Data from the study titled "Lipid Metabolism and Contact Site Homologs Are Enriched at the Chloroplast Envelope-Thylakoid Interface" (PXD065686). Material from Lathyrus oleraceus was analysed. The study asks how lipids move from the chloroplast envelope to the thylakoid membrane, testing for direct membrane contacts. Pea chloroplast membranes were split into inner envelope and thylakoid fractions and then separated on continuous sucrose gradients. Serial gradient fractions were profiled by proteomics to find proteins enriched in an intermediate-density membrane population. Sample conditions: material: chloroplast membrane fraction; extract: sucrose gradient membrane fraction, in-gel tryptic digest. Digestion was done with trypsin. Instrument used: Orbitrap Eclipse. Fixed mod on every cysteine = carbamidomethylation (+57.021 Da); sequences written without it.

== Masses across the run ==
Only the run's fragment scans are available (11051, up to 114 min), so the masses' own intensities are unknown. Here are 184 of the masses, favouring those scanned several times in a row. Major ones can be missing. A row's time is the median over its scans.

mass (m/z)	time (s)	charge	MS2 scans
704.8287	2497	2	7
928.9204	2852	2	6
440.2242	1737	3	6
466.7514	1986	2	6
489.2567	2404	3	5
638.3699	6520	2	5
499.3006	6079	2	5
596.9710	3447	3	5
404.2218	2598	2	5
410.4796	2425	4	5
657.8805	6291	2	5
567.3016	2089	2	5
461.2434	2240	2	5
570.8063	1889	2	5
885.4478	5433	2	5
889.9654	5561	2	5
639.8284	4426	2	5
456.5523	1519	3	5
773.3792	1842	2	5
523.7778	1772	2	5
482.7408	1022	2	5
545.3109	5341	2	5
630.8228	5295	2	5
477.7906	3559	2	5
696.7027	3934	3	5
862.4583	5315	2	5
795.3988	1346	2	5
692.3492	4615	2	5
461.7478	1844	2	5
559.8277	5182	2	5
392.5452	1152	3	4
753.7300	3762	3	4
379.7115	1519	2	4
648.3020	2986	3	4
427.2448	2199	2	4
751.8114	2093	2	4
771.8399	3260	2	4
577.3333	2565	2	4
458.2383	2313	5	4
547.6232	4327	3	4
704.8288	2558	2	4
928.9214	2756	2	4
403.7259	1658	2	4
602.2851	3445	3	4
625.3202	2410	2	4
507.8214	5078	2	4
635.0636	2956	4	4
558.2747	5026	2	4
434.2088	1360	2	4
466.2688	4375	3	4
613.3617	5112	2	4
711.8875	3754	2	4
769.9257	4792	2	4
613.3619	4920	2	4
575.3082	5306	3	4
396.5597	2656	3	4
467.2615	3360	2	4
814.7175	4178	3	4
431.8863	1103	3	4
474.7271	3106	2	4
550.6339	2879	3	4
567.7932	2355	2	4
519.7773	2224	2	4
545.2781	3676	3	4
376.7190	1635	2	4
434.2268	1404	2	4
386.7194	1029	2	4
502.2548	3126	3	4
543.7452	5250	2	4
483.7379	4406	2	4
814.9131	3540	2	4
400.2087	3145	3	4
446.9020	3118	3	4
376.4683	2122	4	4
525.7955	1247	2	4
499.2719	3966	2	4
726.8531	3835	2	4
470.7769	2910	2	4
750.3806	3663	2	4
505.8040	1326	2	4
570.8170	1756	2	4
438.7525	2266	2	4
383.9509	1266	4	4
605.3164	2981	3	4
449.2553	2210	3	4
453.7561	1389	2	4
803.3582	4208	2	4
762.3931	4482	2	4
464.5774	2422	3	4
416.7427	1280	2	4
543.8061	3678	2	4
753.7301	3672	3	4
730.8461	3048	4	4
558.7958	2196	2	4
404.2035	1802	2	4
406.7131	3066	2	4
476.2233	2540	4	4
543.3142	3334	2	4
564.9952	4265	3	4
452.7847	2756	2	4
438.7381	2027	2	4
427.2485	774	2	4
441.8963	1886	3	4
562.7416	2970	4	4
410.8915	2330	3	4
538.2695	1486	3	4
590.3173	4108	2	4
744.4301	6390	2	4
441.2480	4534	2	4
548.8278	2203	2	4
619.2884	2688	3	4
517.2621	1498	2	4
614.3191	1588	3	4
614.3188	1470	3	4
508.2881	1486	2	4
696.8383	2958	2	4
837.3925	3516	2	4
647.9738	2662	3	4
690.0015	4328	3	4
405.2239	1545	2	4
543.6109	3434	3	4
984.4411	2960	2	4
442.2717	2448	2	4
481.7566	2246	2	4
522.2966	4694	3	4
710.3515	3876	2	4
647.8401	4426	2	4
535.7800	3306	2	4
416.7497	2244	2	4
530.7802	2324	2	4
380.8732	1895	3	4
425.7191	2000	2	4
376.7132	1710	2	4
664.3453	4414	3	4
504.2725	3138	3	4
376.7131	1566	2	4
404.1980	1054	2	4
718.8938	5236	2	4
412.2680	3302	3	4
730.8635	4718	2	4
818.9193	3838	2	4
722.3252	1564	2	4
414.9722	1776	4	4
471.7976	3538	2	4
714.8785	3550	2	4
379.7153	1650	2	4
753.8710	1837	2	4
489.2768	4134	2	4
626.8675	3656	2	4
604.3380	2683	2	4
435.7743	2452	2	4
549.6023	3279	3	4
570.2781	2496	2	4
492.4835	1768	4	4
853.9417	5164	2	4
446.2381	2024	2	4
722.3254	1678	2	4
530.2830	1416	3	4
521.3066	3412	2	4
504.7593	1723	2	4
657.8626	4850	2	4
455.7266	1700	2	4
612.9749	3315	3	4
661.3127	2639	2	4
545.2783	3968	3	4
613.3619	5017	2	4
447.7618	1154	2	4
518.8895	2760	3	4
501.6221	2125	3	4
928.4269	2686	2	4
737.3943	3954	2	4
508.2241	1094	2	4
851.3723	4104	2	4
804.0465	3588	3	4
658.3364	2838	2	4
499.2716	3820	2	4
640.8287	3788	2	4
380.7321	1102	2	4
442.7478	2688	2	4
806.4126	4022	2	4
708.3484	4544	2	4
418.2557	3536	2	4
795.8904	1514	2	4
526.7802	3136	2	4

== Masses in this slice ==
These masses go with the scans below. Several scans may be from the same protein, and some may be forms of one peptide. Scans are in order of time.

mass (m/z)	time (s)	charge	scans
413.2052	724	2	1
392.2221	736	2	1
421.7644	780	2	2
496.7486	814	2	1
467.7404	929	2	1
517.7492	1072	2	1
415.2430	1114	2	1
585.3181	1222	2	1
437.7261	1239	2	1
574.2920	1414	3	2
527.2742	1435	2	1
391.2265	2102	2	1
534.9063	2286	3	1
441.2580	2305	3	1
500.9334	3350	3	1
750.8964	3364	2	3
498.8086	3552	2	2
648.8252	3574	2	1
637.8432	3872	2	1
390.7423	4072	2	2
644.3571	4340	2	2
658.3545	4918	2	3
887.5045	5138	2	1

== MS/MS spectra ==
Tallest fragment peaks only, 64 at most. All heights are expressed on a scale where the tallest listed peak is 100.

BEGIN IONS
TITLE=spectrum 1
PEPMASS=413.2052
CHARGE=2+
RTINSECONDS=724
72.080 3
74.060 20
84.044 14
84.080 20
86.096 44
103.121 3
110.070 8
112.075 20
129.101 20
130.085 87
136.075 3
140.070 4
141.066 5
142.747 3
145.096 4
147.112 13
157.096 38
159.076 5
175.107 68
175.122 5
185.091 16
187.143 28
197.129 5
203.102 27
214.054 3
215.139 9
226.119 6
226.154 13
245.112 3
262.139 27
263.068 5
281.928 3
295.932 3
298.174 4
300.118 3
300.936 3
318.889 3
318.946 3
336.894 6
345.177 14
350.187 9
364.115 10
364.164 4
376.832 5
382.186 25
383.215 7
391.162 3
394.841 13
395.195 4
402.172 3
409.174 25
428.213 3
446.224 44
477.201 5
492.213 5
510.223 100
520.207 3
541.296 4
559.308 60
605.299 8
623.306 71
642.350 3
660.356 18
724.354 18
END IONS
What each peak is:
* 147.112 = y(1)+ +K
* 262.139 = y(2)+ +D
* 409.174 = y(3)+ +M[Oxidation]
* 510.223 = y(4)+ +T
* 623.306 = y(5)+ +I
* 724.354 = y(6)+ +T
* 203.102 = b(2)+ +TT
* 129.101 = y(1)-H2O+
* 130.085 = y(1)-NH3+
* 245.112 = y(2)-NH3+
* 345.177 = y(3)-CH4SO+
* 391.162 = y(3)-H2O+
* 446.224 = y(4)-CH4SO+
* 492.213 = y(4)-H2O+
* 559.308 = y(5)-CH4SO+
* 605.299 = y(5)-H2O+
* 660.356 = y(6)-CH4SO+
* 185.091 = b(2)-H2O+
* 298.174 = b(3)-H2O+
* 74.060 = a(1)+
* 175.107 = a(2)+
* 187.143 = internal TI-CO
* 197.129 = internal TI-H2O
* 215.139 = internal TI
* 263.068 = internal M[Oxidation]D
* 364.115 = internal TM[Oxidation]D
* 477.201 = internal ITM[Oxidation]D
* 84.080 = imm(K-NH3)
* 86.096 = imm(L/I)
Proposed peptide: TTITM[Oxidation]DK
ID confidence: 99%
From: Photosystem II repair protein PSB27-H1, chloroplastic (KIW84_070972, A0A9D4VHL1)

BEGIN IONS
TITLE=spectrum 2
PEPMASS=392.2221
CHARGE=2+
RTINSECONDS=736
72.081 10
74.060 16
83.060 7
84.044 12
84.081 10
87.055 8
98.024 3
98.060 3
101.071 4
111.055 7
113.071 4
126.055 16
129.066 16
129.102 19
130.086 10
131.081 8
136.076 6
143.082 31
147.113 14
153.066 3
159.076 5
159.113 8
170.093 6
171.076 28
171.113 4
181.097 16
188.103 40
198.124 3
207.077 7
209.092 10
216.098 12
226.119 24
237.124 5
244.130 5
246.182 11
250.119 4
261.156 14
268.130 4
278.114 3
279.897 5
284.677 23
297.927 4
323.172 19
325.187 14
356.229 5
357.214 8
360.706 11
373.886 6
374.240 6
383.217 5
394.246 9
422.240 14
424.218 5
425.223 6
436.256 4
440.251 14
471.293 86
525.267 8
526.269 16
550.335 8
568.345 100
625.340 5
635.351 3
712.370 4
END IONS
What each peak is:
* 147.113 = y(1)+ +K
* 246.182 = y(2)+ +V
* 374.240 = y(3)+ +Q
* 471.293 = y(4)+ +P
* 568.345 = y(5)+ +P
* 284.677 = y(5)++
* 216.098 = b(2)+ +NT
* 129.102 = y(1)-H2O+
* 130.086 = y(1)-NH3+
* 356.229 = y(3)-H2O+
* 357.214 = y(3)-NH3+
* 87.055 = a(1)+
* 188.103 = a(2)+
* 383.217 = p-H2O++
* 198.124 = internal PQ-CO
* 226.119 = internal PQ
* 323.172 = internal PPQ
* 325.187 = internal PQV
* 422.240 = internal PPQV
* 424.218 = internal TPPQ
* 72.081 = imm(V)
* 74.060 = imm(T)
* 84.044 = imm(Q-NH3)
* 84.081 = imm(K-NH3)
* 101.071 = imm(Q)
Proposed peptide: NTPPQVK
ID confidence: 99%
From: Uncharacterized protein (KIW84_056192, A0A9D4WYN2)

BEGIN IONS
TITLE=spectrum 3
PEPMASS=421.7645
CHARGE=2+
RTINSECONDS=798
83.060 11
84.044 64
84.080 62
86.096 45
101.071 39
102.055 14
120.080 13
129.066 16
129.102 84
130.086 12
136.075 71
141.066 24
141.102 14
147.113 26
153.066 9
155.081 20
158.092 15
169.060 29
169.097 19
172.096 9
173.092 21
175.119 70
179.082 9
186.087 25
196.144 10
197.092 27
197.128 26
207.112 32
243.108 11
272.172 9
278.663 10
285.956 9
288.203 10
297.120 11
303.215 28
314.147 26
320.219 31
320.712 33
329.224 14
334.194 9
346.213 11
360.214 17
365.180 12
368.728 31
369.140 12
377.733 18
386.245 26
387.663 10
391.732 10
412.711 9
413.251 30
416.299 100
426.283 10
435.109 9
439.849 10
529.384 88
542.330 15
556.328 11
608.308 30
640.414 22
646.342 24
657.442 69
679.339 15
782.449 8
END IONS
What each peak is:
* 175.119 = y(1)+ +R
* 303.215 = y(2)+ +K
* 416.299 = y(3)+ +L
* 529.384 = y(4)+ +I
* 657.442 = y(5)+ +Q
* 329.224 = y(5)++
* 386.245 = y(6)++ +N
* 186.087 = b(2)+ +AN
* 314.147 = b(3)+ +Q
* 640.414 = y(5)-NH3+
* 320.712 = y(5)-NH3++
* 377.733 = y(6)-NH3++
* 169.060 = b(2)-NH3+
* 297.120 = b(3)-NH3+
* 158.092 = a(2)+
* 413.251 = p-NH3++
* 243.108 = internal NQ
* 84.044 = imm(Q-NH3)
* 84.080 = imm(K-NH3)
* 86.096 = imm(L/I)
* 101.071 = imm(Q)
Proposed peptide: ANQILKR
ID confidence: 99%
From: Large ribosomal subunit protein uL22c (rpl22, P23408)

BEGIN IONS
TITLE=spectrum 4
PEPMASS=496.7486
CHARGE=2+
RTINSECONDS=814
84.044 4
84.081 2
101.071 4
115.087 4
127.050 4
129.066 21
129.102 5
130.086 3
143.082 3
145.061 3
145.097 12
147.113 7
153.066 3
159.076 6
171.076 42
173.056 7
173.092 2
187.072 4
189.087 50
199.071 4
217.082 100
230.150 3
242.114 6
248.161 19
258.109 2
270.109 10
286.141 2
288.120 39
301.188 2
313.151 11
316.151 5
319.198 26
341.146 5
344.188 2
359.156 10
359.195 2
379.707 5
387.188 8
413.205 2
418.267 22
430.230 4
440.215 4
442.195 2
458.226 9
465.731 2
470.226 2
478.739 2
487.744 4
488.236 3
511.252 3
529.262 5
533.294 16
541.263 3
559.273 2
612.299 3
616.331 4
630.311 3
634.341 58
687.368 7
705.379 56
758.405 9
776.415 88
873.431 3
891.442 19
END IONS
What each peak is:
* 147.113 = y(1)+ +K
* 248.161 = y(2)+ +T
* 319.198 = y(3)+ +A
* 418.267 = y(4)+ +V
* 533.294 = y(5)+ +D
* 634.341 = y(6)+ +T
* 705.379 = y(7)+ +A
* 776.415 = y(8)+ +A
* 891.442 = y(9)+ +D
* 217.082 = b(2)+ +TD
* 288.120 = b(3)+ +A
* 359.156 = b(4)+ +A
* 129.102 = y(1)-H2O+
* 130.086 = y(1)-NH3+
* 230.150 = y(2)-H2O+
* 301.188 = y(3)-H2O+
* 616.331 = y(6)-H2O+
* 687.368 = y(7)-H2O+
* 344.188 = y(7)-H2O++
* 758.405 = y(8)-H2O+
* 379.707 = y(8)-H2O++
* 873.431 = y(9)-H2O+
* 199.071 = b(2)-H2O+
* 270.109 = b(3)-H2O+
* 341.146 = b(4)-H2O+
* 442.195 = b(5)-H2O+
* 189.087 = a(2)+
* 487.744 = p-H2O++
* 488.236 = p-NH3++
* 115.087 = internal AA-CO
* 143.082 = internal AA
* 145.097 = internal AT-CO
* 159.076 = internal DA-CO
* 173.092 = internal AT
* 187.072 = internal DA
* 258.109 = internal DAA
* 286.141 = internal DVA
* 316.151 = internal TDV
* 387.188 = internal ATDV
* 84.081 = imm(K-NH3)
Proposed peptide: TDAATDVATK
ID confidence: 99%
From: Photosystem I reaction center subunit II, chloroplastic (KIW84_046436, A0A9D4XR09)

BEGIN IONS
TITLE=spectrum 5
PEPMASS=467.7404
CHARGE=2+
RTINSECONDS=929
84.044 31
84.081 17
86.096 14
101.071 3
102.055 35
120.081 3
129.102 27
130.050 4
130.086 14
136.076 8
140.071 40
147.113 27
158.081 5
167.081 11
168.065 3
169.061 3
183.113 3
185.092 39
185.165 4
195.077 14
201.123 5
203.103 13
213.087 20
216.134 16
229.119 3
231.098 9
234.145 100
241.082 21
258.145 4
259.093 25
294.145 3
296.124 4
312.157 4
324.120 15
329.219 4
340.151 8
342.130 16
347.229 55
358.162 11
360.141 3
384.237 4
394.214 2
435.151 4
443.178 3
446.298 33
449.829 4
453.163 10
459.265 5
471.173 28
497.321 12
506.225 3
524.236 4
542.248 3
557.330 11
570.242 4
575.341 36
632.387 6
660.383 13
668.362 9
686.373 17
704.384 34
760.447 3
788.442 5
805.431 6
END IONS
What each peak is:
* 147.113 = y(1)+ +K
* 234.145 = y(2)+ +S
* 347.229 = y(3)+ +I
* 446.298 = y(4)+ +V
* 575.341 = y(5)+ +E
* 704.384 = y(6)+ +E
* 805.431 = y(7)+ +T
* 231.098 = b(2)+ +ET
* 360.141 = b(3)+ +E
* 129.102 = y(1)-H2O+
* 130.086 = y(1)-NH3+
* 216.134 = y(2)-H2O+
* 329.219 = y(3)-H2O+
* 557.330 = y(5)-H2O+
* 686.373 = y(6)-H2O+
* 394.214 = y(7)-H2O++
* 213.087 = b(2)-H2O+
* 342.130 = b(3)-H2O+
* 471.173 = b(4)-H2O+
* 570.242 = b(5)-H2O+
* 102.055 = a(1)+
* 203.103 = a(2)+
* 183.113 = internal IS-H2O
* 201.123 = internal IS
* 229.119 = internal EV
* 241.082 = internal EE-H2O
* 259.093 = internal EE
* 340.151 = internal EEV-H2O
* 358.162 = internal EEV
* 84.044 = imm(E-H2O)
* 84.081 = imm(K-NH3)
* 86.096 = imm(L/I)
Proposed peptide: ETEEVISK
ID confidence: 99%
From: Photosystem II repair protein PSB27-H1, chloroplastic (KIW84_070972, A0A9D4VHL1)
Further peaks fit a co-eluting peptide: RNILYQK [z=2] - b(3)+ 384.237, b(4)+ 497.321, b(5)+ 660.383, b(6)+ 788.442

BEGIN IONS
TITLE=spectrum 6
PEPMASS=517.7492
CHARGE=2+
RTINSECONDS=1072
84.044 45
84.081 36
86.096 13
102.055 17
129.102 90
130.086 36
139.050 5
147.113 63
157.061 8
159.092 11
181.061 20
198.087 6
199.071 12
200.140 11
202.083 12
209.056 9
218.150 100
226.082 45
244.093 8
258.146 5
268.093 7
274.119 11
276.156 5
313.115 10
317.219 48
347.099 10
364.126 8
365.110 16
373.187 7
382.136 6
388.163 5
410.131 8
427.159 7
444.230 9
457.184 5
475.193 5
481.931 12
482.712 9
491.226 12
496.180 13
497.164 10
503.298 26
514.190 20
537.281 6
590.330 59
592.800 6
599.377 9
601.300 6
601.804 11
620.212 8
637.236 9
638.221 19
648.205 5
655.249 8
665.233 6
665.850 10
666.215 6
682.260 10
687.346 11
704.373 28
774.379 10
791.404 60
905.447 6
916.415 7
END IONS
What each peak is:
* 147.113 = y(1)+ +K
* 218.150 = y(2)+ +A
* 317.219 = y(3)+ +V
* 503.298 = y(4)+ +W
* 590.330 = y(5)+ +S
* 704.373 = y(6)+ +N
* 791.404 = y(7)+ +S
* 905.447 = y(8)+ +N
* 244.093 = b(2)+ +EN
* 129.102 = y(1)-H2O+
* 130.086 = y(1)-NH3+
* 200.140 = y(2)-H2O+
* 687.346 = y(6)-NH3+
* 774.379 = y(7)-NH3+
* 226.082 = b(2)-H2O+
* 313.115 = b(3)-H2O+
* 427.159 = b(4)-H2O+
* 514.190 = b(5)-H2O+
* 102.055 = a(1)+
* 202.083 = internal NS
* 274.119 = internal SW
* 373.187 = internal SWV
* 388.163 = internal NSW
* 475.193 = internal SNSW
* 84.044 = imm(E-H2O)
* 84.081 = imm(K-NH3)
* 159.092 = imm(W)
Proposed peptide: ENSNSWVAK
ID confidence: 99%
From: Photosystem II repair protein PSB27-H1, chloroplastic (KIW84_070972, A0A9D4VHL1)

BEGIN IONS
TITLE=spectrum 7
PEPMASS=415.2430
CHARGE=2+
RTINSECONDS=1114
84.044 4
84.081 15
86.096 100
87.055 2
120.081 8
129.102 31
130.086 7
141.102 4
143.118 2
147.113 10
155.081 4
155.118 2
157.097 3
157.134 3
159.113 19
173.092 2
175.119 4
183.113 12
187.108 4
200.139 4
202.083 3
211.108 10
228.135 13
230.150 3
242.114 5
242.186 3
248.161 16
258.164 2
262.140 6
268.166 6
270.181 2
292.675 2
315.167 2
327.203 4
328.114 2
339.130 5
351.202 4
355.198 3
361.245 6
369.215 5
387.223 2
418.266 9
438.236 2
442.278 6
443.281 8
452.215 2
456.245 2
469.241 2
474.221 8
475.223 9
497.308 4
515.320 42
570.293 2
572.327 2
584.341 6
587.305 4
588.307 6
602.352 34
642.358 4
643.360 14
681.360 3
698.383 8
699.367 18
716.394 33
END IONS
What each peak is:
* 147.113 = y(1)+ +K
* 248.161 = y(2)+ +T
* 361.245 = y(3)+ +L
* 418.266 = y(4)+ +G
* 515.320 = y(5)+ +P
* 258.164 = y(5)++
* 602.352 = y(6)+ +S
* 716.394 = y(7)+ +N
* 228.135 = b(2)+ +IN
* 315.167 = b(3)+ +S
* 469.241 = b(5)+ +PG
* 129.102 = y(1)-H2O+
* 130.086 = y(1)-NH3+
* 230.150 = y(2)-H2O+
* 497.308 = y(5)-H2O+
* 584.341 = y(6)-H2O+
* 292.675 = y(6)-H2O++
* 698.383 = y(7)-H2O+
* 699.367 = y(7)-NH3+
* 211.108 = b(2)-NH3+
* 452.215 = b(5)-NH3+
* 200.139 = a(2)+
* 155.081 = internal PG
* 202.083 = internal NS
* 242.114 = internal SPG
* 268.166 = internal PGL
* 355.198 = internal SPGL
* 369.215 = internal PGLT
* 84.081 = imm(K-NH3)
* 86.096 = imm(L/I)
* 87.055 = imm(N)
Proposed peptide: INSPGLTK
ID confidence: 99%
From: PROP1-like PPR domain-containing protein (KIW84_074136, A0A9D4VTC2)

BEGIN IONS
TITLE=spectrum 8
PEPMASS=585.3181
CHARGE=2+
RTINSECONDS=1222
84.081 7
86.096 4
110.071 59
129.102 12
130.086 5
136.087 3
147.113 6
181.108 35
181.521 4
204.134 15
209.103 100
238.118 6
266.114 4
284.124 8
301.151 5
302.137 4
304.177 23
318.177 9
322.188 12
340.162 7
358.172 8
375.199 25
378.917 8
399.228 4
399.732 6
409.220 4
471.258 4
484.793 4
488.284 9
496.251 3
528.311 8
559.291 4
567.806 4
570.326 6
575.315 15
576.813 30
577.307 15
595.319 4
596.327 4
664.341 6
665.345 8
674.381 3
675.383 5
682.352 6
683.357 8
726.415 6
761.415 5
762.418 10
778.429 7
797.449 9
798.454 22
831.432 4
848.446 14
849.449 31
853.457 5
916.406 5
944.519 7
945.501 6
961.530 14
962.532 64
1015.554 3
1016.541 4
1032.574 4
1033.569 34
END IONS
What each peak is:
* 147.113 = y(1)+ +K
* 204.134 = y(2)+ +G
* 318.177 = y(3)+ +N
* 375.199 = y(4)+ +G
* 488.284 = y(5)+ +I
* 575.315 = y(6)+ +S
* 674.381 = y(7)+ +V
* 761.415 = y(8)+ +S
* 848.446 = y(9)+ +S
* 961.530 = y(10)+ +L
* 1032.574 = y(11)+ +A
* 209.103 = b(2)+ +HA
* 322.188 = b(3)+ +L
* 409.220 = b(4)+ +S
* 496.251 = b(5)+ +S
* 595.319 = b(6)+ +V
* 682.352 = b(7)+ +S
* 129.102 = y(1)-H2O+
* 130.086 = y(1)-NH3+
* 301.151 = y(3)-NH3+
* 358.172 = y(4)-NH3+
* 471.258 = y(5)-NH3+
* 304.177 = b(3)-H2O+
* 577.307 = b(6)-H2O+
* 664.341 = b(7)-H2O+
* 181.108 = a(2)+
* 84.081 = imm(K-NH3)
* 86.096 = imm(L/I)
* 110.071 = imm(H)
Proposed peptide: HALSSVSIGNGK
ID confidence: 99%
From: PsbP C-terminal domain-containing protein (KIW84_035609, A0A9D4Y203)

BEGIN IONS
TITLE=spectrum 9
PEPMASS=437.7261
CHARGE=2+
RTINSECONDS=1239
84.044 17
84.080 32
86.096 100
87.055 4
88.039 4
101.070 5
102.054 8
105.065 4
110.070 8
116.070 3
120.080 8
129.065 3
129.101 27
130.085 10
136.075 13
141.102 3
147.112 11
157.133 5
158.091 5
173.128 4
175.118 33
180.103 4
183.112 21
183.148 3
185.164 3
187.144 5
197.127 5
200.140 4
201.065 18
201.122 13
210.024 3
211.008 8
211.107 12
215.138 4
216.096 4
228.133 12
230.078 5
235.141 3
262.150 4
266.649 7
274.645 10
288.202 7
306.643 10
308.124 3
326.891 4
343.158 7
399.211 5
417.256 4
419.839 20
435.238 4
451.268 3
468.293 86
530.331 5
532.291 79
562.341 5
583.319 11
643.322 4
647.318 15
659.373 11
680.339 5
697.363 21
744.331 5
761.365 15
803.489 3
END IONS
What each peak is:
* 175.118 = y(1)+ +R
* 288.202 = y(2)+ +I
* 435.238 = y(3)+ +M[Oxidation]
* 532.291 = y(4)+ +P
* 266.649 = y(4)++
* 647.318 = y(5)+ +D
* 761.365 = y(6)+ +N
* 228.133 = b(2)+ +LN
* 343.158 = b(3)+ +D
* 158.091 = y(1)-NH3+
* 468.293 = y(4)-CH4SO+
* 583.319 = y(5)-CH4SO+
* 697.363 = y(6)-CH4SO+
* 744.331 = y(6)-NH3+
* 211.107 = b(2)-NH3+
* 200.140 = a(2)+
* 86.096 = imm(L/I)
* 87.055 = imm(N)
* 88.039 = imm(D)
Proposed peptide: LNDPM[Oxidation]IR
ID confidence: 99%
From: NADH dehydrogenase [ubiquinone] iron-sulfur protein 1, mitochondrial (KIW84_053522, A0A9D4WSZ6)

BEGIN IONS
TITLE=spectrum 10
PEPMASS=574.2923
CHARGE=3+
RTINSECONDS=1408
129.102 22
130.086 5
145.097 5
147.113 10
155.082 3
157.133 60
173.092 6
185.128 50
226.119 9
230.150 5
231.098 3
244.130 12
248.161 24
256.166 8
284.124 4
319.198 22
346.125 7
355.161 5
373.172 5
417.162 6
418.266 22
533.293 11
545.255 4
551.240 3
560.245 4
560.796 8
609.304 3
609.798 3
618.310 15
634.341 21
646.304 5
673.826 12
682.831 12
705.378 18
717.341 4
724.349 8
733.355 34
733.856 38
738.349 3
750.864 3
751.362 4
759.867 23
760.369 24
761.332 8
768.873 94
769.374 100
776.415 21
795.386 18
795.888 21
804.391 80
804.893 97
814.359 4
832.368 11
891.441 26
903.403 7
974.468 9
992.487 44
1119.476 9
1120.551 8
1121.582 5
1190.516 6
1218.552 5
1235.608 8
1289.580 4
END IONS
Against scan 4, this peptide measures about 728.37 Da heavier. Shared peaks include scan 4's y(2)+, y(3)+, y(4)+, y(5)+, y(6)+, y(7)+, y(8)+ and y(9)+.
What each peak is:
* 147.113 = y(1)+ +K
* 248.161 = y(2)+ +T
* 319.198 = y(3)+ +A
* 418.266 = y(4)+ +V
* 533.293 = y(5)+ +D
* 634.341 = y(6)+ +T
* 705.378 = y(7)+ +A
* 776.415 = y(8)+ +A
* 891.441 = y(9)+ +D
* 992.487 = y(10)+ +T
* 560.796 = y(11)++ +K
* 1235.608 = y(12)+ +D
* 618.310 = y(12)++
* 682.831 = y(13)++ +E
* 733.355 = y(14)++ +T
* 768.873 = y(15)++ +A
* 804.391 = y(16)++ +A
* 185.128 = b(2)+ +IA
* 256.166 = b(3)+ +A
* 129.102 = y(1)-H2O+
* 130.086 = y(1)-NH3+
* 230.150 = y(2)-H2O+
* 609.304 = y(12)-H2O++
* 609.798 = y(12)-NH3++
* 673.826 = y(13)-H2O++
* 724.349 = y(14)-H2O++
* 759.867 = y(15)-H2O++
* 795.386 = y(16)-H2O++
* 157.133 = a(2)+
* 145.097 = internal AT-CO
* 155.082 = internal AT-H2O
* 173.092 = internal AT
* 231.098 = internal TE
* 244.130 = internal DK
* 346.125 = internal TED
* 355.161 = internal EDK-H2O
* 373.172 = internal EDK
* 417.162 = internal ATED
* 733.856 = y(14)++ iso1
* 760.369 = y(15)-H2O++ iso1
* 769.374 = y(15)++ iso1
* 795.888 = y(16)-H2O++ iso1
* 804.893 = y(16)++ iso1
Proposed peptide: IAATEDKTDAATDVATK
ID confidence: 99%
From: Photosystem I reaction center subunit II, chloroplastic (KIW84_046436, A0A9D4XR09)

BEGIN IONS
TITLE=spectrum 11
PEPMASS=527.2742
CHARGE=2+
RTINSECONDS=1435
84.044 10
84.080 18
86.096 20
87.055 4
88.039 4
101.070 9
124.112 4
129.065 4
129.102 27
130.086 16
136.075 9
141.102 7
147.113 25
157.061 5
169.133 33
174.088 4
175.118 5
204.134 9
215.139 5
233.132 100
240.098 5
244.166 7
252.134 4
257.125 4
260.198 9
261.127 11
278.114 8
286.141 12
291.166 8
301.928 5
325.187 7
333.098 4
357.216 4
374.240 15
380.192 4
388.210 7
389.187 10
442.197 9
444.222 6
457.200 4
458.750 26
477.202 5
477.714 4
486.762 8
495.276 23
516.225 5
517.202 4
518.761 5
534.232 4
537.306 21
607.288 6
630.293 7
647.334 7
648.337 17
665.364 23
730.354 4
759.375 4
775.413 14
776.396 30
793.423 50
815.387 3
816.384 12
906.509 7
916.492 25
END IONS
What each peak is:
* 147.113 = y(1)+ +K
* 260.198 = y(2)+ +I
* 374.240 = y(3)+ +N
* 537.306 = y(4)+ +Y
* 665.364 = y(5)+ +Q
* 793.423 = y(6)+ +Q
* 906.509 = y(7)+ +I
* 261.127 = b(2)+ +M[Oxidation]I
* 389.187 = b(3)+ +Q
* 129.102 = y(1)-H2O+
* 130.086 = y(1)-NH3+
* 357.216 = y(3)-NH3+
* 648.337 = y(5)-NH3+
* 776.396 = y(6)-NH3+
* 325.187 = b(3)-CH4SO+
* 730.354 = b(6)-CH4SO+
* 233.132 = a(2)+
* 495.276 = p-CH4SO++
* 518.761 = p-NH3++
* 257.125 = internal QQ
* 278.114 = internal YN
* 534.232 = internal QQYN
* 84.044 = imm(Q-NH3)
* 84.080 = imm(K-NH3)
* 86.096 = imm(L/I)
* 87.055 = imm(N)
* 101.070 = imm(Q)
* 136.075 = imm(Y)
Proposed peptide: M[Oxidation]IQQYNIK
ID confidence: 99%
From: PROP1-like PPR domain-containing protein (KIW84_074136, A0A9D4VTC2)

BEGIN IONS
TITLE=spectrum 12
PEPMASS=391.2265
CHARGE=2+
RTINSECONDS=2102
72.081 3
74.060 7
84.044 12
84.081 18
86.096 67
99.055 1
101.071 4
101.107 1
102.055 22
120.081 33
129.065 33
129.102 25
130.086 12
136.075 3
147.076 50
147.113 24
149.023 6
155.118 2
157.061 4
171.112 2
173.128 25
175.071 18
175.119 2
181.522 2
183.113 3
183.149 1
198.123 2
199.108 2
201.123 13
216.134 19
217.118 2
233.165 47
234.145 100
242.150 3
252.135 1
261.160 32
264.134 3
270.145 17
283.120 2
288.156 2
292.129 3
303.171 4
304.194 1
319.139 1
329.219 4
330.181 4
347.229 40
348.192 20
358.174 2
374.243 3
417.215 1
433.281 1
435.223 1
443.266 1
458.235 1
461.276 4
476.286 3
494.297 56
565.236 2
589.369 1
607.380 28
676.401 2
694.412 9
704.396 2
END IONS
What each peak is:
* 147.113 = y(1)+ +K
* 234.145 = y(2)+ +S
* 347.229 = y(3)+ +I
* 494.297 = y(4)+ +F
* 607.380 = y(5)+ +L
* 304.194 = y(5)++
* 694.412 = y(6)+ +S
* 175.071 = b(2)+ +SS
* 288.156 = b(3)+ +L
* 435.223 = b(4)+ +F
* 129.102 = y(1)-H2O+
* 130.086 = y(1)-NH3+
* 216.134 = y(2)-H2O+
* 217.118 = y(2)-NH3+
* 329.219 = y(3)-H2O+
* 476.286 = y(4)-H2O+
* 589.369 = y(5)-H2O+
* 676.401 = y(6)-H2O+
* 157.061 = b(2)-H2O+
* 270.145 = b(3)-H2O+
* 417.215 = b(4)-H2O+
* 147.076 = a(2)+
* 173.128 = internal SL-CO
* 183.113 = internal SL-H2O
* 201.123 = internal SL
* 233.165 = internal LF-CO
* 261.160 = internal LF
* 330.181 = internal SLF-H2O
* 348.192 = internal SLF
* 374.243 = internal LFI
* 461.276 = internal SLFI
* 84.081 = imm(K-NH3)
* 86.096 = imm(L/I)
* 101.107 = imm(K)
* 120.081 = imm(F)
Proposed peptide: SSLFISK
ID confidence: 70%
Next best: SSLFLSK (prob. 30%)
Mass alone cannot separate the I and L versions.
From: Large ribosomal subunit protein uL22c (rpl22, P23408)

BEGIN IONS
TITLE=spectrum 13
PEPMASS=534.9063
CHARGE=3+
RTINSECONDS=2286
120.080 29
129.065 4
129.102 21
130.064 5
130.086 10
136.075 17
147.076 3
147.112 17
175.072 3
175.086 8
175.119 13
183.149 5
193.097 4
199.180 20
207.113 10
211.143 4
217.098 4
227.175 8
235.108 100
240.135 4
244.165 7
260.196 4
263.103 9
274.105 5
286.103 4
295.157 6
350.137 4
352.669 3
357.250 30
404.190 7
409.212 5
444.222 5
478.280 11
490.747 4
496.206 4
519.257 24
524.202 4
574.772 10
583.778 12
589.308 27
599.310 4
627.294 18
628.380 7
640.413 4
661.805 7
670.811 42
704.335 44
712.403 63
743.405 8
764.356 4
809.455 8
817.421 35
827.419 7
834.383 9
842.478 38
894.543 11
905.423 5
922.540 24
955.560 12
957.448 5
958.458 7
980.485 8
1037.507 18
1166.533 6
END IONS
What each peak is:
* 175.119 = y(1)+ +R
* 404.190 = y(3)+ +ND
* 589.308 = y(5)+ +GK
* 295.157 = y(5)++
* 704.335 = y(6)+ +D
* 352.669 = y(6)++
* 817.421 = y(7)+ +I
* 409.212 = y(7)++
* 980.485 = y(8)+ +Y
* 490.747 = y(8)++
* 1037.507 = y(9)+ +G
* 519.257 = y(9)++
* 583.778 = y(10)++ +E
* 627.294 = y(11)++ +S
* 670.811 = y(12)++ +S
* 263.103 = b(2)+ +DF
* 350.137 = b(3)+ +S
* 574.772 = y(10)-H2O++
* 661.805 = y(12)-H2O++
* 235.108 = a(2)+
* 147.076 = internal SS-CO
* 175.072 = internal SS
* 274.105 = internal SEG
* 120.080 = imm(F)
* 136.075 = imm(Y)
Proposed peptide: DFSSEGYIDGKNDR
ID confidence: 99%
From: 3-oxoacyl-[acyl-carrier-protein] synthase I, chloroplastic (KIW84_072307, A0A9D4VL38)

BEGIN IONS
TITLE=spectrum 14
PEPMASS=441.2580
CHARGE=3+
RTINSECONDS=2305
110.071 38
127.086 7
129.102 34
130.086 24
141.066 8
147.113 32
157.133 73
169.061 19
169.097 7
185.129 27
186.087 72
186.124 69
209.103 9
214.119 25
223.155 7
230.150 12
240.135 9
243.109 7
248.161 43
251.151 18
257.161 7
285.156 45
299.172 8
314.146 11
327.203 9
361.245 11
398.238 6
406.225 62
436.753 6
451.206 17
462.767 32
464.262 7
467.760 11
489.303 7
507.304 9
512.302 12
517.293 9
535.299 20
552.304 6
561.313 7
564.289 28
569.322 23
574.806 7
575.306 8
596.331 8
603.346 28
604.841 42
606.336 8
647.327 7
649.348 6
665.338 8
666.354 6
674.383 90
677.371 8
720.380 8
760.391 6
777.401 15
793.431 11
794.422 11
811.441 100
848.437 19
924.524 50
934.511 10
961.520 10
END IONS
What each peak is:
* 147.113 = y(1)+ +K
* 248.161 = y(2)+ +T
* 361.245 = y(3)+ +L
* 489.303 = y(4)+ +Q
* 603.346 = y(5)+ +N
* 674.383 = y(6)+ +A
* 811.441 = y(7)+ +H
* 406.225 = y(7)++
* 924.524 = y(8)+ +L
* 462.767 = y(8)++
* 512.302 = y(9)++ +V
* 569.322 = y(10)++ +N
* 604.841 = y(11)++ +A
* 185.129 = b(2)+ +LA
* 299.172 = b(3)+ +N
* 398.238 = b(4)+ +V
* 961.520 = b(9)+
* 129.102 = y(1)-H2O+
* 130.086 = y(1)-NH3+
* 230.150 = y(2)-H2O+
* 793.431 = y(7)-H2O+
* 794.422 = y(7)-NH3+
* 596.331 = y(11)-NH3++
* 157.133 = a(2)+
* 186.087 = internal AN
* 186.124 = internal NV-CO
* 209.103 = internal HA
* 214.119 = internal NV
* 223.155 = internal LH-CO
* 243.109 = internal NQ
* 251.151 = internal LH
* 285.156 = internal ANV
* 314.146 = internal ANQ
* 327.203 = internal NVL
* 451.206 = internal HANQ
* 464.262 = internal NVLH
* 110.071 = imm(H)
Proposed peptide: LANVLHANQLTK
ID confidence: 99%
From: Short-chain dehydrogenase TIC 32, chloroplastic (TIC32, Q6RVV4)

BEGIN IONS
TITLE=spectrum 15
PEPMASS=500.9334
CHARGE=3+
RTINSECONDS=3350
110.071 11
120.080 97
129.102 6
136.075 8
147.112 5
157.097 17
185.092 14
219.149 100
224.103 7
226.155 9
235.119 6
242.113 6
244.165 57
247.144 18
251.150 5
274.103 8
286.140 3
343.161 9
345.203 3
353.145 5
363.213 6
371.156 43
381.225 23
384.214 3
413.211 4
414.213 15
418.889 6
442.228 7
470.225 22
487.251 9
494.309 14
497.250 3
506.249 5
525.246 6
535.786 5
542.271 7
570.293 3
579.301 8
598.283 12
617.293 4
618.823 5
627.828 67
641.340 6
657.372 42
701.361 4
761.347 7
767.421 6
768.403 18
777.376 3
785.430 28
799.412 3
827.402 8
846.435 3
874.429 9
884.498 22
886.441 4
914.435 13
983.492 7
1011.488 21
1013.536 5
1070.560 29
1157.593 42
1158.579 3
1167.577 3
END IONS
What each peak is:
* 147.112 = y(1)+ +K
* 244.165 = y(2)+ +P
* 381.225 = y(3)+ +H
* 494.309 = y(4)+ +L
* 657.372 = y(5)+ +Y
* 785.430 = y(6)+ +Q
* 884.498 = y(7)+ +V
* 1013.536 = y(8)+ +E
* 1070.560 = y(9)+ +G
* 535.786 = y(9)++
* 1157.593 = y(10)+ +S
* 579.301 = y(10)++
* 627.828 = y(11)++ +P
* 418.889 = y(11)+++
* 701.361 = y(12)++ +F
* 247.144 = b(2)+ +VF
* 617.293 = b(6)+
* 129.102 = y(1)-H2O+
* 226.155 = y(2)-H2O+
* 363.213 = y(3)-H2O+
* 768.403 = y(6)-NH3+
* 570.293 = y(10)-H2O++
* 618.823 = y(11)-H2O++
* 219.149 = a(2)+
* 157.097 = internal PS-CO
* 185.092 = internal PS
* 224.103 = internal PSG-H2O
* 235.119 = internal HP
* 242.113 = internal PSG
* 251.150 = internal LH
* 274.103 = internal SGE
* 286.140 = internal GEV
* 371.156 = internal PSGE
* 414.213 = internal YLH
* 470.225 = internal PSGEV
* 542.271 = internal QYLH
* 598.283 = internal PSGEVQ
* 110.071 = imm(H)
* 120.080 = imm(F)
* 136.075 = imm(Y)
Proposed peptide: VFPSGEVQYLHPK
ID confidence: 99%
From: Photosystem I reaction center subunit II, chloroplastic (KIW84_046436, A0A9D4XR09)

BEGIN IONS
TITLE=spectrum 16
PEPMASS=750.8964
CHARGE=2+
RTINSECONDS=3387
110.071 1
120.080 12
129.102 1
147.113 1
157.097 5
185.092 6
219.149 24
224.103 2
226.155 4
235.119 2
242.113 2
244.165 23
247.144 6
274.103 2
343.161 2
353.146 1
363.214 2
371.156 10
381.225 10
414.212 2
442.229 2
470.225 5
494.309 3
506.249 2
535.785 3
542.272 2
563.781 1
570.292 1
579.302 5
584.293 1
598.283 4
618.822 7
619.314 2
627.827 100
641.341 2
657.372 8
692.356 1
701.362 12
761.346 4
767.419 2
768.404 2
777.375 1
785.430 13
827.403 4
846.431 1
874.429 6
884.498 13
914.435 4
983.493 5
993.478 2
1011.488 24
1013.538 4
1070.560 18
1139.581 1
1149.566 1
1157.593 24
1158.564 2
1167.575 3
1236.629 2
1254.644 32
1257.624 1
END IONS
Same neutral mass as scan 15, in a different charge state. The peaks in common include scan 15's y(7)+, y(8)+, y(9)+, y(9)++, y(10)+, y(10)++, y(11)++ and y(12)++.
What each peak is:
* 147.113 = y(1)+ +K
* 244.165 = y(2)+ +P
* 381.225 = y(3)+ +H
* 494.309 = y(4)+ +L
* 657.372 = y(5)+ +Y
* 785.430 = y(6)+ +Q
* 884.498 = y(7)+ +V
* 1013.538 = y(8)+ +E
* 1070.560 = y(9)+ +G
* 535.785 = y(9)++
* 1157.593 = y(10)+ +S
* 579.302 = y(10)++
* 1254.644 = y(11)+ +P
* 627.827 = y(11)++
* 701.362 = y(12)++ +F
* 247.144 = b(2)+ +VF
* 1257.624 = b(11)+
* 129.102 = y(1)-H2O+
* 226.155 = y(2)-H2O+
* 363.214 = y(3)-H2O+
* 768.404 = y(6)-NH3+
* 1139.581 = y(10)-H2O+
* 570.292 = y(10)-H2O++
* 1236.629 = y(11)-H2O+
* 618.822 = y(11)-H2O++
* 619.314 = y(11)-NH3++
* 692.356 = y(12)-H2O++
* 219.149 = a(2)+
* 157.097 = internal PS-CO
* 185.092 = internal PS
* 224.103 = internal PSG-H2O
* 235.119 = internal HP
* 242.113 = internal PSG
* 274.103 = internal SGE
* 371.156 = internal PSGE
* 414.212 = internal YLH
* 470.225 = internal PSGEV
* 542.272 = internal QYLH
* 598.283 = internal PSGEVQ
* 110.071 = imm(H)
* 120.080 = imm(F)
Proposed peptide: VFPSGEVQYLHPK
ID confidence: 99%
From: Photosystem I reaction center subunit II, chloroplastic (KIW84_046436, A0A9D4XR09)

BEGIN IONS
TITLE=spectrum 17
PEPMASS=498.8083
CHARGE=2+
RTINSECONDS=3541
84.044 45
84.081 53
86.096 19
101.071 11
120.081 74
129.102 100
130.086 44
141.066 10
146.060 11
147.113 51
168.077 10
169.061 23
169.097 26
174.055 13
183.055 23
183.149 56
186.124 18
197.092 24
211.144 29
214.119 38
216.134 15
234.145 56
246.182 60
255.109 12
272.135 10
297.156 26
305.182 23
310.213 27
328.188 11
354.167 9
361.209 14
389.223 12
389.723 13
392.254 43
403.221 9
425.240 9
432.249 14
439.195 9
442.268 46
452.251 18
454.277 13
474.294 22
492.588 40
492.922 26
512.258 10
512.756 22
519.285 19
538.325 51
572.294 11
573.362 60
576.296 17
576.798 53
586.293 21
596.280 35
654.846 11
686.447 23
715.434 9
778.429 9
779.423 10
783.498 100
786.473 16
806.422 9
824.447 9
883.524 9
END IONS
What each peak is:
* 147.113 = y(1)+ +K
* 246.182 = y(2)+ +V
* 361.209 = y(3)+ +D
* 474.294 = y(4)+ +I
* 573.362 = y(5)+ +V
* 686.447 = y(6)+ +I
* 783.498 = y(7)+ +P
* 392.254 = y(7)++
* 214.119 = b(2)+ +VN
* 129.102 = y(1)-H2O+
* 130.086 = y(1)-NH3+
* 197.092 = b(2)-NH3+
* 186.124 = a(2)+
* 310.213 = internal PIV
* 328.188 = internal VID
* 538.325 = internal PIVID
* 84.081 = imm(K-NH3)
* 86.096 = imm(L/I)
Proposed peptide: VNPIVIDVK
ID confidence: 99%
From: PROP1-like PPR domain-containing protein (KIW84_074136, A0A9D4VTC2)

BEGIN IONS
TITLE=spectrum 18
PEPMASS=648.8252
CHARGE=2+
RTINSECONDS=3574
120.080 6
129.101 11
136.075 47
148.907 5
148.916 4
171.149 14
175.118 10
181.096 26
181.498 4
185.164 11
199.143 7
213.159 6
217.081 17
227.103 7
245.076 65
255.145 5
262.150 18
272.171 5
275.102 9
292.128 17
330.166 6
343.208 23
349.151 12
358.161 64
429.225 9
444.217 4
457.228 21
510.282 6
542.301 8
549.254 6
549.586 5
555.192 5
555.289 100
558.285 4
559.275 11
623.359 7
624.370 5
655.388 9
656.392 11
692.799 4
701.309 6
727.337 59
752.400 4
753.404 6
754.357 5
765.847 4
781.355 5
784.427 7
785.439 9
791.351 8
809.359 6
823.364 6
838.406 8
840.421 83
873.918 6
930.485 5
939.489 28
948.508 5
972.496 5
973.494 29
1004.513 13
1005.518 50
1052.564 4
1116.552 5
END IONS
What each peak is:
* 175.118 = y(1)+ +R
* 272.171 = y(2)+ +P
* 343.208 = y(3)+ +A
* 555.289 = y(5)+ +PD
* 727.337 = y(7)+ +GD
* 840.421 = y(8)+ +L
* 939.489 = y(9)+ +V
* 1052.564 = y(10)+ +L
* 245.076 = b(2)+ +DE
* 358.161 = b(3)+ +L
* 457.228 = b(4)+ +V
* 255.145 = y(2)-NH3+
* 217.081 = a(2)+
* 330.166 = a(3)+
* 185.164 = internal LV-CO
* 213.159 = internal LV
Proposed peptide: DELVLGDPDAPR
ID confidence: 99%
From: Protoporphyrinogen oxidase (KIW84_064321, A0A9D5A5Z7)

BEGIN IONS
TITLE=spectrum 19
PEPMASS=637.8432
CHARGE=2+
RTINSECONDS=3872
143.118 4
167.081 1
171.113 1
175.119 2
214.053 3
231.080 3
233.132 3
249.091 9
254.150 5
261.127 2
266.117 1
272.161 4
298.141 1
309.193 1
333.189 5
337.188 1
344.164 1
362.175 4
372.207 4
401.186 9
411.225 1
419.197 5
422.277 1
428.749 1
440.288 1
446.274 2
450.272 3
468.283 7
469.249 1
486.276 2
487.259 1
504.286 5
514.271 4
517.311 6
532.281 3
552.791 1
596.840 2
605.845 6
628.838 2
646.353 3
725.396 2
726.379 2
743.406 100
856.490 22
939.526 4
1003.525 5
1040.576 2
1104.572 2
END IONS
What each peak is:
* 175.119 = y(1)+ +R
* 333.189 = y(3)+ +SA
* 446.274 = y(4)+ +I
* 517.311 = y(5)+ +A
* 646.353 = y(6)+ +E
* 743.406 = y(7)+ +P
* 372.207 = y(7)++
* 856.490 = y(8)+ +L
* 428.749 = y(8)++
* 1003.525 = y(9)+ +M[Oxidation]
* 1104.572 = y(10)+ +T
* 552.791 = y(10)++
* 171.113 = b(2)+ +GL
* 272.161 = b(3)+ +T
* 419.197 = b(4)+ +M[Oxidation]
* 532.281 = b(5)+ +L
* 725.396 = y(7)-H2O+
* 726.379 = y(7)-NH3+
* 939.526 = y(9)-CH4SO+
* 1040.576 = y(10)-CH4SO+
* 254.150 = b(3)-H2O+
* 401.186 = b(4)-H2O+
* 468.283 = b(5)-CH4SO+
* 514.271 = b(5)-H2O+
* 143.118 = a(2)+
* 504.286 = a(5)+
* 605.845 = p-CH4SO++
* 628.838 = p-H2O++
* 231.080 = internal TM[Oxidation]-H2O
* 233.132 = internal M[Oxidation]L-CO
* 249.091 = internal TM[Oxidation]
* 261.127 = internal M[Oxidation]L
* 298.141 = internal PEA
* 344.164 = internal LTM[Oxidation]-H2O
* 362.175 = internal LTM[Oxidation]
* 411.225 = internal LPEA
Proposed peptide: GLTM[Oxidation]LPEAISAR
ID confidence: 99%
From: Protoporphyrinogen oxidase (KIW84_064321, A0A9D5A5Z7)

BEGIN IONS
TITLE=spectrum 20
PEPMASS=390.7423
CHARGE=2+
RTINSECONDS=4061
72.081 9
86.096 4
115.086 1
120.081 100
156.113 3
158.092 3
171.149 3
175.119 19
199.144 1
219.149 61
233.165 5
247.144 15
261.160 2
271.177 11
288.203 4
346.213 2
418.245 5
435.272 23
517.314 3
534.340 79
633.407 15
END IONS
What each peak is: nothing assigned
Proposed peptide: no peptide assigned

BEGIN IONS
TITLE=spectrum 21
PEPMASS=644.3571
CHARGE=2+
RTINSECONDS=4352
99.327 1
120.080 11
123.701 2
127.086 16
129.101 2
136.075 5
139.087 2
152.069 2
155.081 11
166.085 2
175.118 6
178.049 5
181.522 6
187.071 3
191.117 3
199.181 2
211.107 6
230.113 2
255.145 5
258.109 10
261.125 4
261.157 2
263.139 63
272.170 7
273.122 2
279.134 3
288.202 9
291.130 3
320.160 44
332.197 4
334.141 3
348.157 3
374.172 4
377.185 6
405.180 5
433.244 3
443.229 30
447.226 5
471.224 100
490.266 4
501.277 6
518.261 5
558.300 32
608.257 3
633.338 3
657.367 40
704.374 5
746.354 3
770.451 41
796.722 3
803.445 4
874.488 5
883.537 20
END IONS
What each peak is:
* 175.118 = y(1)+ +R
* 272.170 = y(2)+ +P
* 501.277 = y(4)+ +TQ
* 558.300 = y(5)+ +G
* 657.367 = y(6)+ +V
* 770.451 = y(7)+ +L
* 883.537 = y(8)+ +L
* 187.071 = b(2)+ +AD
* 258.109 = b(3)+ +A
* 405.180 = b(4)+ +F
* 518.261 = b(5)+ +L
* 255.145 = y(2)-NH3+
* 230.113 = a(3)+
* 490.266 = a(5)+
* 332.197 = internal AFL
* 334.141 = internal DAF
* 447.226 = internal DAFL
* 120.080 = imm(F)
Proposed peptide: ADAFLLVGTQPR
ID confidence: 99%
From: NADH dehydrogenase [ubiquinone] iron-sulfur protein 1, mitochondrial (KIW84_053522, A0A9D4WSZ6)

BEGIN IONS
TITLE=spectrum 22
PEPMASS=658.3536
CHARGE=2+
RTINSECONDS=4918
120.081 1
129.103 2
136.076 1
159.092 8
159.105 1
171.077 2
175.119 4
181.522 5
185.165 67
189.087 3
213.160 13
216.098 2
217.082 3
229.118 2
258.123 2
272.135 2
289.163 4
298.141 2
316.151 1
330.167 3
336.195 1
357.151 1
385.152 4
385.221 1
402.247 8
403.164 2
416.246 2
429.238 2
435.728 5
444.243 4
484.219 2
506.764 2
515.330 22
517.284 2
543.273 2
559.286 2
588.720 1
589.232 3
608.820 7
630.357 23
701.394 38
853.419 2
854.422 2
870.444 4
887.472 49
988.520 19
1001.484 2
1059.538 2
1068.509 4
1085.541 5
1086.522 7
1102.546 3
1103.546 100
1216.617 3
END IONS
What each peak is:
* 175.119 = y(1)+ +R
* 289.163 = y(2)+ +N
* 402.247 = y(3)+ +I
* 515.330 = y(4)+ +I
* 630.357 = y(5)+ +D
* 701.394 = y(6)+ +A
* 887.472 = y(7)+ +W
* 444.243 = y(7)++
* 988.520 = y(8)+ +T
* 1103.546 = y(9)+ +N[Deamidated]
* 608.820 = y(10)++ +I
* 213.160 = b(2)+ +VI
* 429.238 = b(4)+ +N[Deamidated]T
* 272.135 = y(2)-NH3+
* 385.221 = y(3)-NH3+
* 870.444 = y(7)-NH3+
* 435.728 = y(7)-NH3++
* 1085.541 = y(9)-H2O+
* 1086.522 = y(9)-NH3+
* 543.273 = y(9)-H2O++
* 185.165 = a(2)+
* 189.087 = internal N[Deamidated]T-CO
* 217.082 = internal N[Deamidated]T
* 229.118 = internal IN[Deamidated]
* 258.123 = internal WA
* 330.167 = internal IN[Deamidated]T
* 385.152 = internal N[Deamidated]TW-H2O
* 403.164 = internal N[Deamidated]TW
* 159.092 = imm(W)
Proposed peptide: VIN[Deamidated]TWADIINR
ID confidence: 99%
From: Photosystem II protein D1 (psbA, P06585)

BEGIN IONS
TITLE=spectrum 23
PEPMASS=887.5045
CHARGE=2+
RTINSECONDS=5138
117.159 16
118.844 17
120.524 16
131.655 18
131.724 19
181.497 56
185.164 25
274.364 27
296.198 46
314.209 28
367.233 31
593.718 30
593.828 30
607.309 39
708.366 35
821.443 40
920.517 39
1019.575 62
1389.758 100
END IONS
What each peak is:
* 607.309 = y(5)+
* 708.366 = y(6)+ +T
* 821.443 = y(7)+ +L
* 920.517 = y(8)+ +V
* 1019.575 = y(9)+ +V
* 1389.758 = y(13)+
* 314.209 = b(3)+ +IVT
* 296.198 = b(3)-H2O+
* 367.233 = b(4)-H2O+
* 185.164 = a(2)+
Proposed peptide: IVTAPSSVVVLTPESFK
ID confidence: 90%
From: protein disulfide-isomerase (KIW84_064444, A0A9D4WBQ9)

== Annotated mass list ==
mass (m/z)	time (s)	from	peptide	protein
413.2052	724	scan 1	TTITM[Oxidation]DK	Photosystem II repair protein PSB27-H1, chloroplastic (A0A9D4VHL1)
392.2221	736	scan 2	NTPPQVK	Uncharacterized protein (A0A9D4WYN2)
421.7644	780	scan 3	ANQILKR	rpl22
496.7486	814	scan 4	TDAATDVATK	Photosystem I reaction center subunit II, chloroplastic (A0A9D4XR09)
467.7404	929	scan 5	ETEEVISK	Photosystem II repair protein PSB27-H1, chloroplastic (A0A9D4VHL1)
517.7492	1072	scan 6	ENSNSWVAK	Photosystem II repair protein PSB27-H1, chloroplastic (A0A9D4VHL1)
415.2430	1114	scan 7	INSPGLTK	PROP1-like PPR domain-containing protein (A0A9D4VTC2)
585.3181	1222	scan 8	HALSSVSIGNGK	PsbP C-terminal domain-containing protein (A0A9D4Y203)
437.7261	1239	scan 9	LNDPM[Oxidation]IR	NADH dehydrogenase [ubiquinone] iron-sulfur protein 1, mitochondrial (A0A9D4WSZ6)
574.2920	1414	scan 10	IAATEDKTDAATDVATK	Photosystem I reaction center subunit II, chloroplastic (A0A9D4XR09)
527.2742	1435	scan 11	M[Oxidation]IQQYNIK	PROP1-like PPR domain-containing protein (A0A9D4VTC2)
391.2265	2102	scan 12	SSLFISK (I or L uncertain)	rpl22
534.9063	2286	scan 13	DFSSEGYIDGKNDR	3-oxoacyl-[acyl-carrier-protein] synthase I, chloroplastic (A0A9D4VL38)
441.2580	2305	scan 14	LANVLHANQLTK	TIC32
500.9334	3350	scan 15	VFPSGEVQYLHPK	Photosystem I reaction center subunit II, chloroplastic (A0A9D4XR09)
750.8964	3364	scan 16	VFPSGEVQYLHPK	Photosystem I reaction center subunit II, chloroplastic (A0A9D4XR09)
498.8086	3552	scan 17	VNPIVIDVK	PROP1-like PPR domain-containing protein (A0A9D4VTC2)
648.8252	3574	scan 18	DELVLGDPDAPR	Protoporphyrinogen oxidase (A0A9D5A5Z7)
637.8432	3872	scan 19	GLTM[Oxidation]LPEAISAR	Protoporphyrinogen oxidase (A0A9D5A5Z7)
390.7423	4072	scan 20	unknown	-
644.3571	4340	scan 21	ADAFLLVGTQPR	NADH dehydrogenase [ubiquinone] iron-sulfur protein 1, mitochondrial (A0A9D4WSZ6)
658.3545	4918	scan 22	VIN[Deamidated]TWADIINR	psbA
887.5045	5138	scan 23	IVTAPSSVVVLTPESFK	protein disulfide-isomerase (A0A9D4WBQ9)

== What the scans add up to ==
- Scans 1, 5 and 6: 3 peptides of Photosystem II repair protein PSB27-H1, chloroplastic (KIW84_070972, A0A9D4VHL1). These scans cover residues 73-80, 83-89 and 103-111 of its 170 residues.
- Scans 3 and 12: 2 peptides of Large ribosomal subunit protein uL22c (rpl22, P23408). These scans cover residues 150-156 and 176-182 of its 204 residues.
- Scans 4, 10, 15 and 16: 3 peptides of Photosystem I reaction center subunit II, chloroplastic (KIW84_046436, A0A9D4XR09). These scans cover residues 43-59 and 153-165 of its 220 residues.
- Scans 7, 11 and 17: 3 peptides of PROP1-like PPR domain-containing protein (KIW84_074136, A0A9D4VTC2). These scans cover residues 631-638, 946-954 and 1037-1044 of its 1087 residues.
- Scans 9 and 21: 2 peptides of NADH dehydrogenase [ubiquinone] iron-sulfur protein 1, mitochondrial (KIW84_053522, A0A9D4WSZ6). These scans cover residues 346-352 and 439-450 of its 747 residues.
- Scans 18 and 19: 2 peptides of Protoporphyrinogen oxidase (KIW84_064321, A0A9D5A5Z7). These scans cover residues 141-152 and 290-301 of its 550 residues.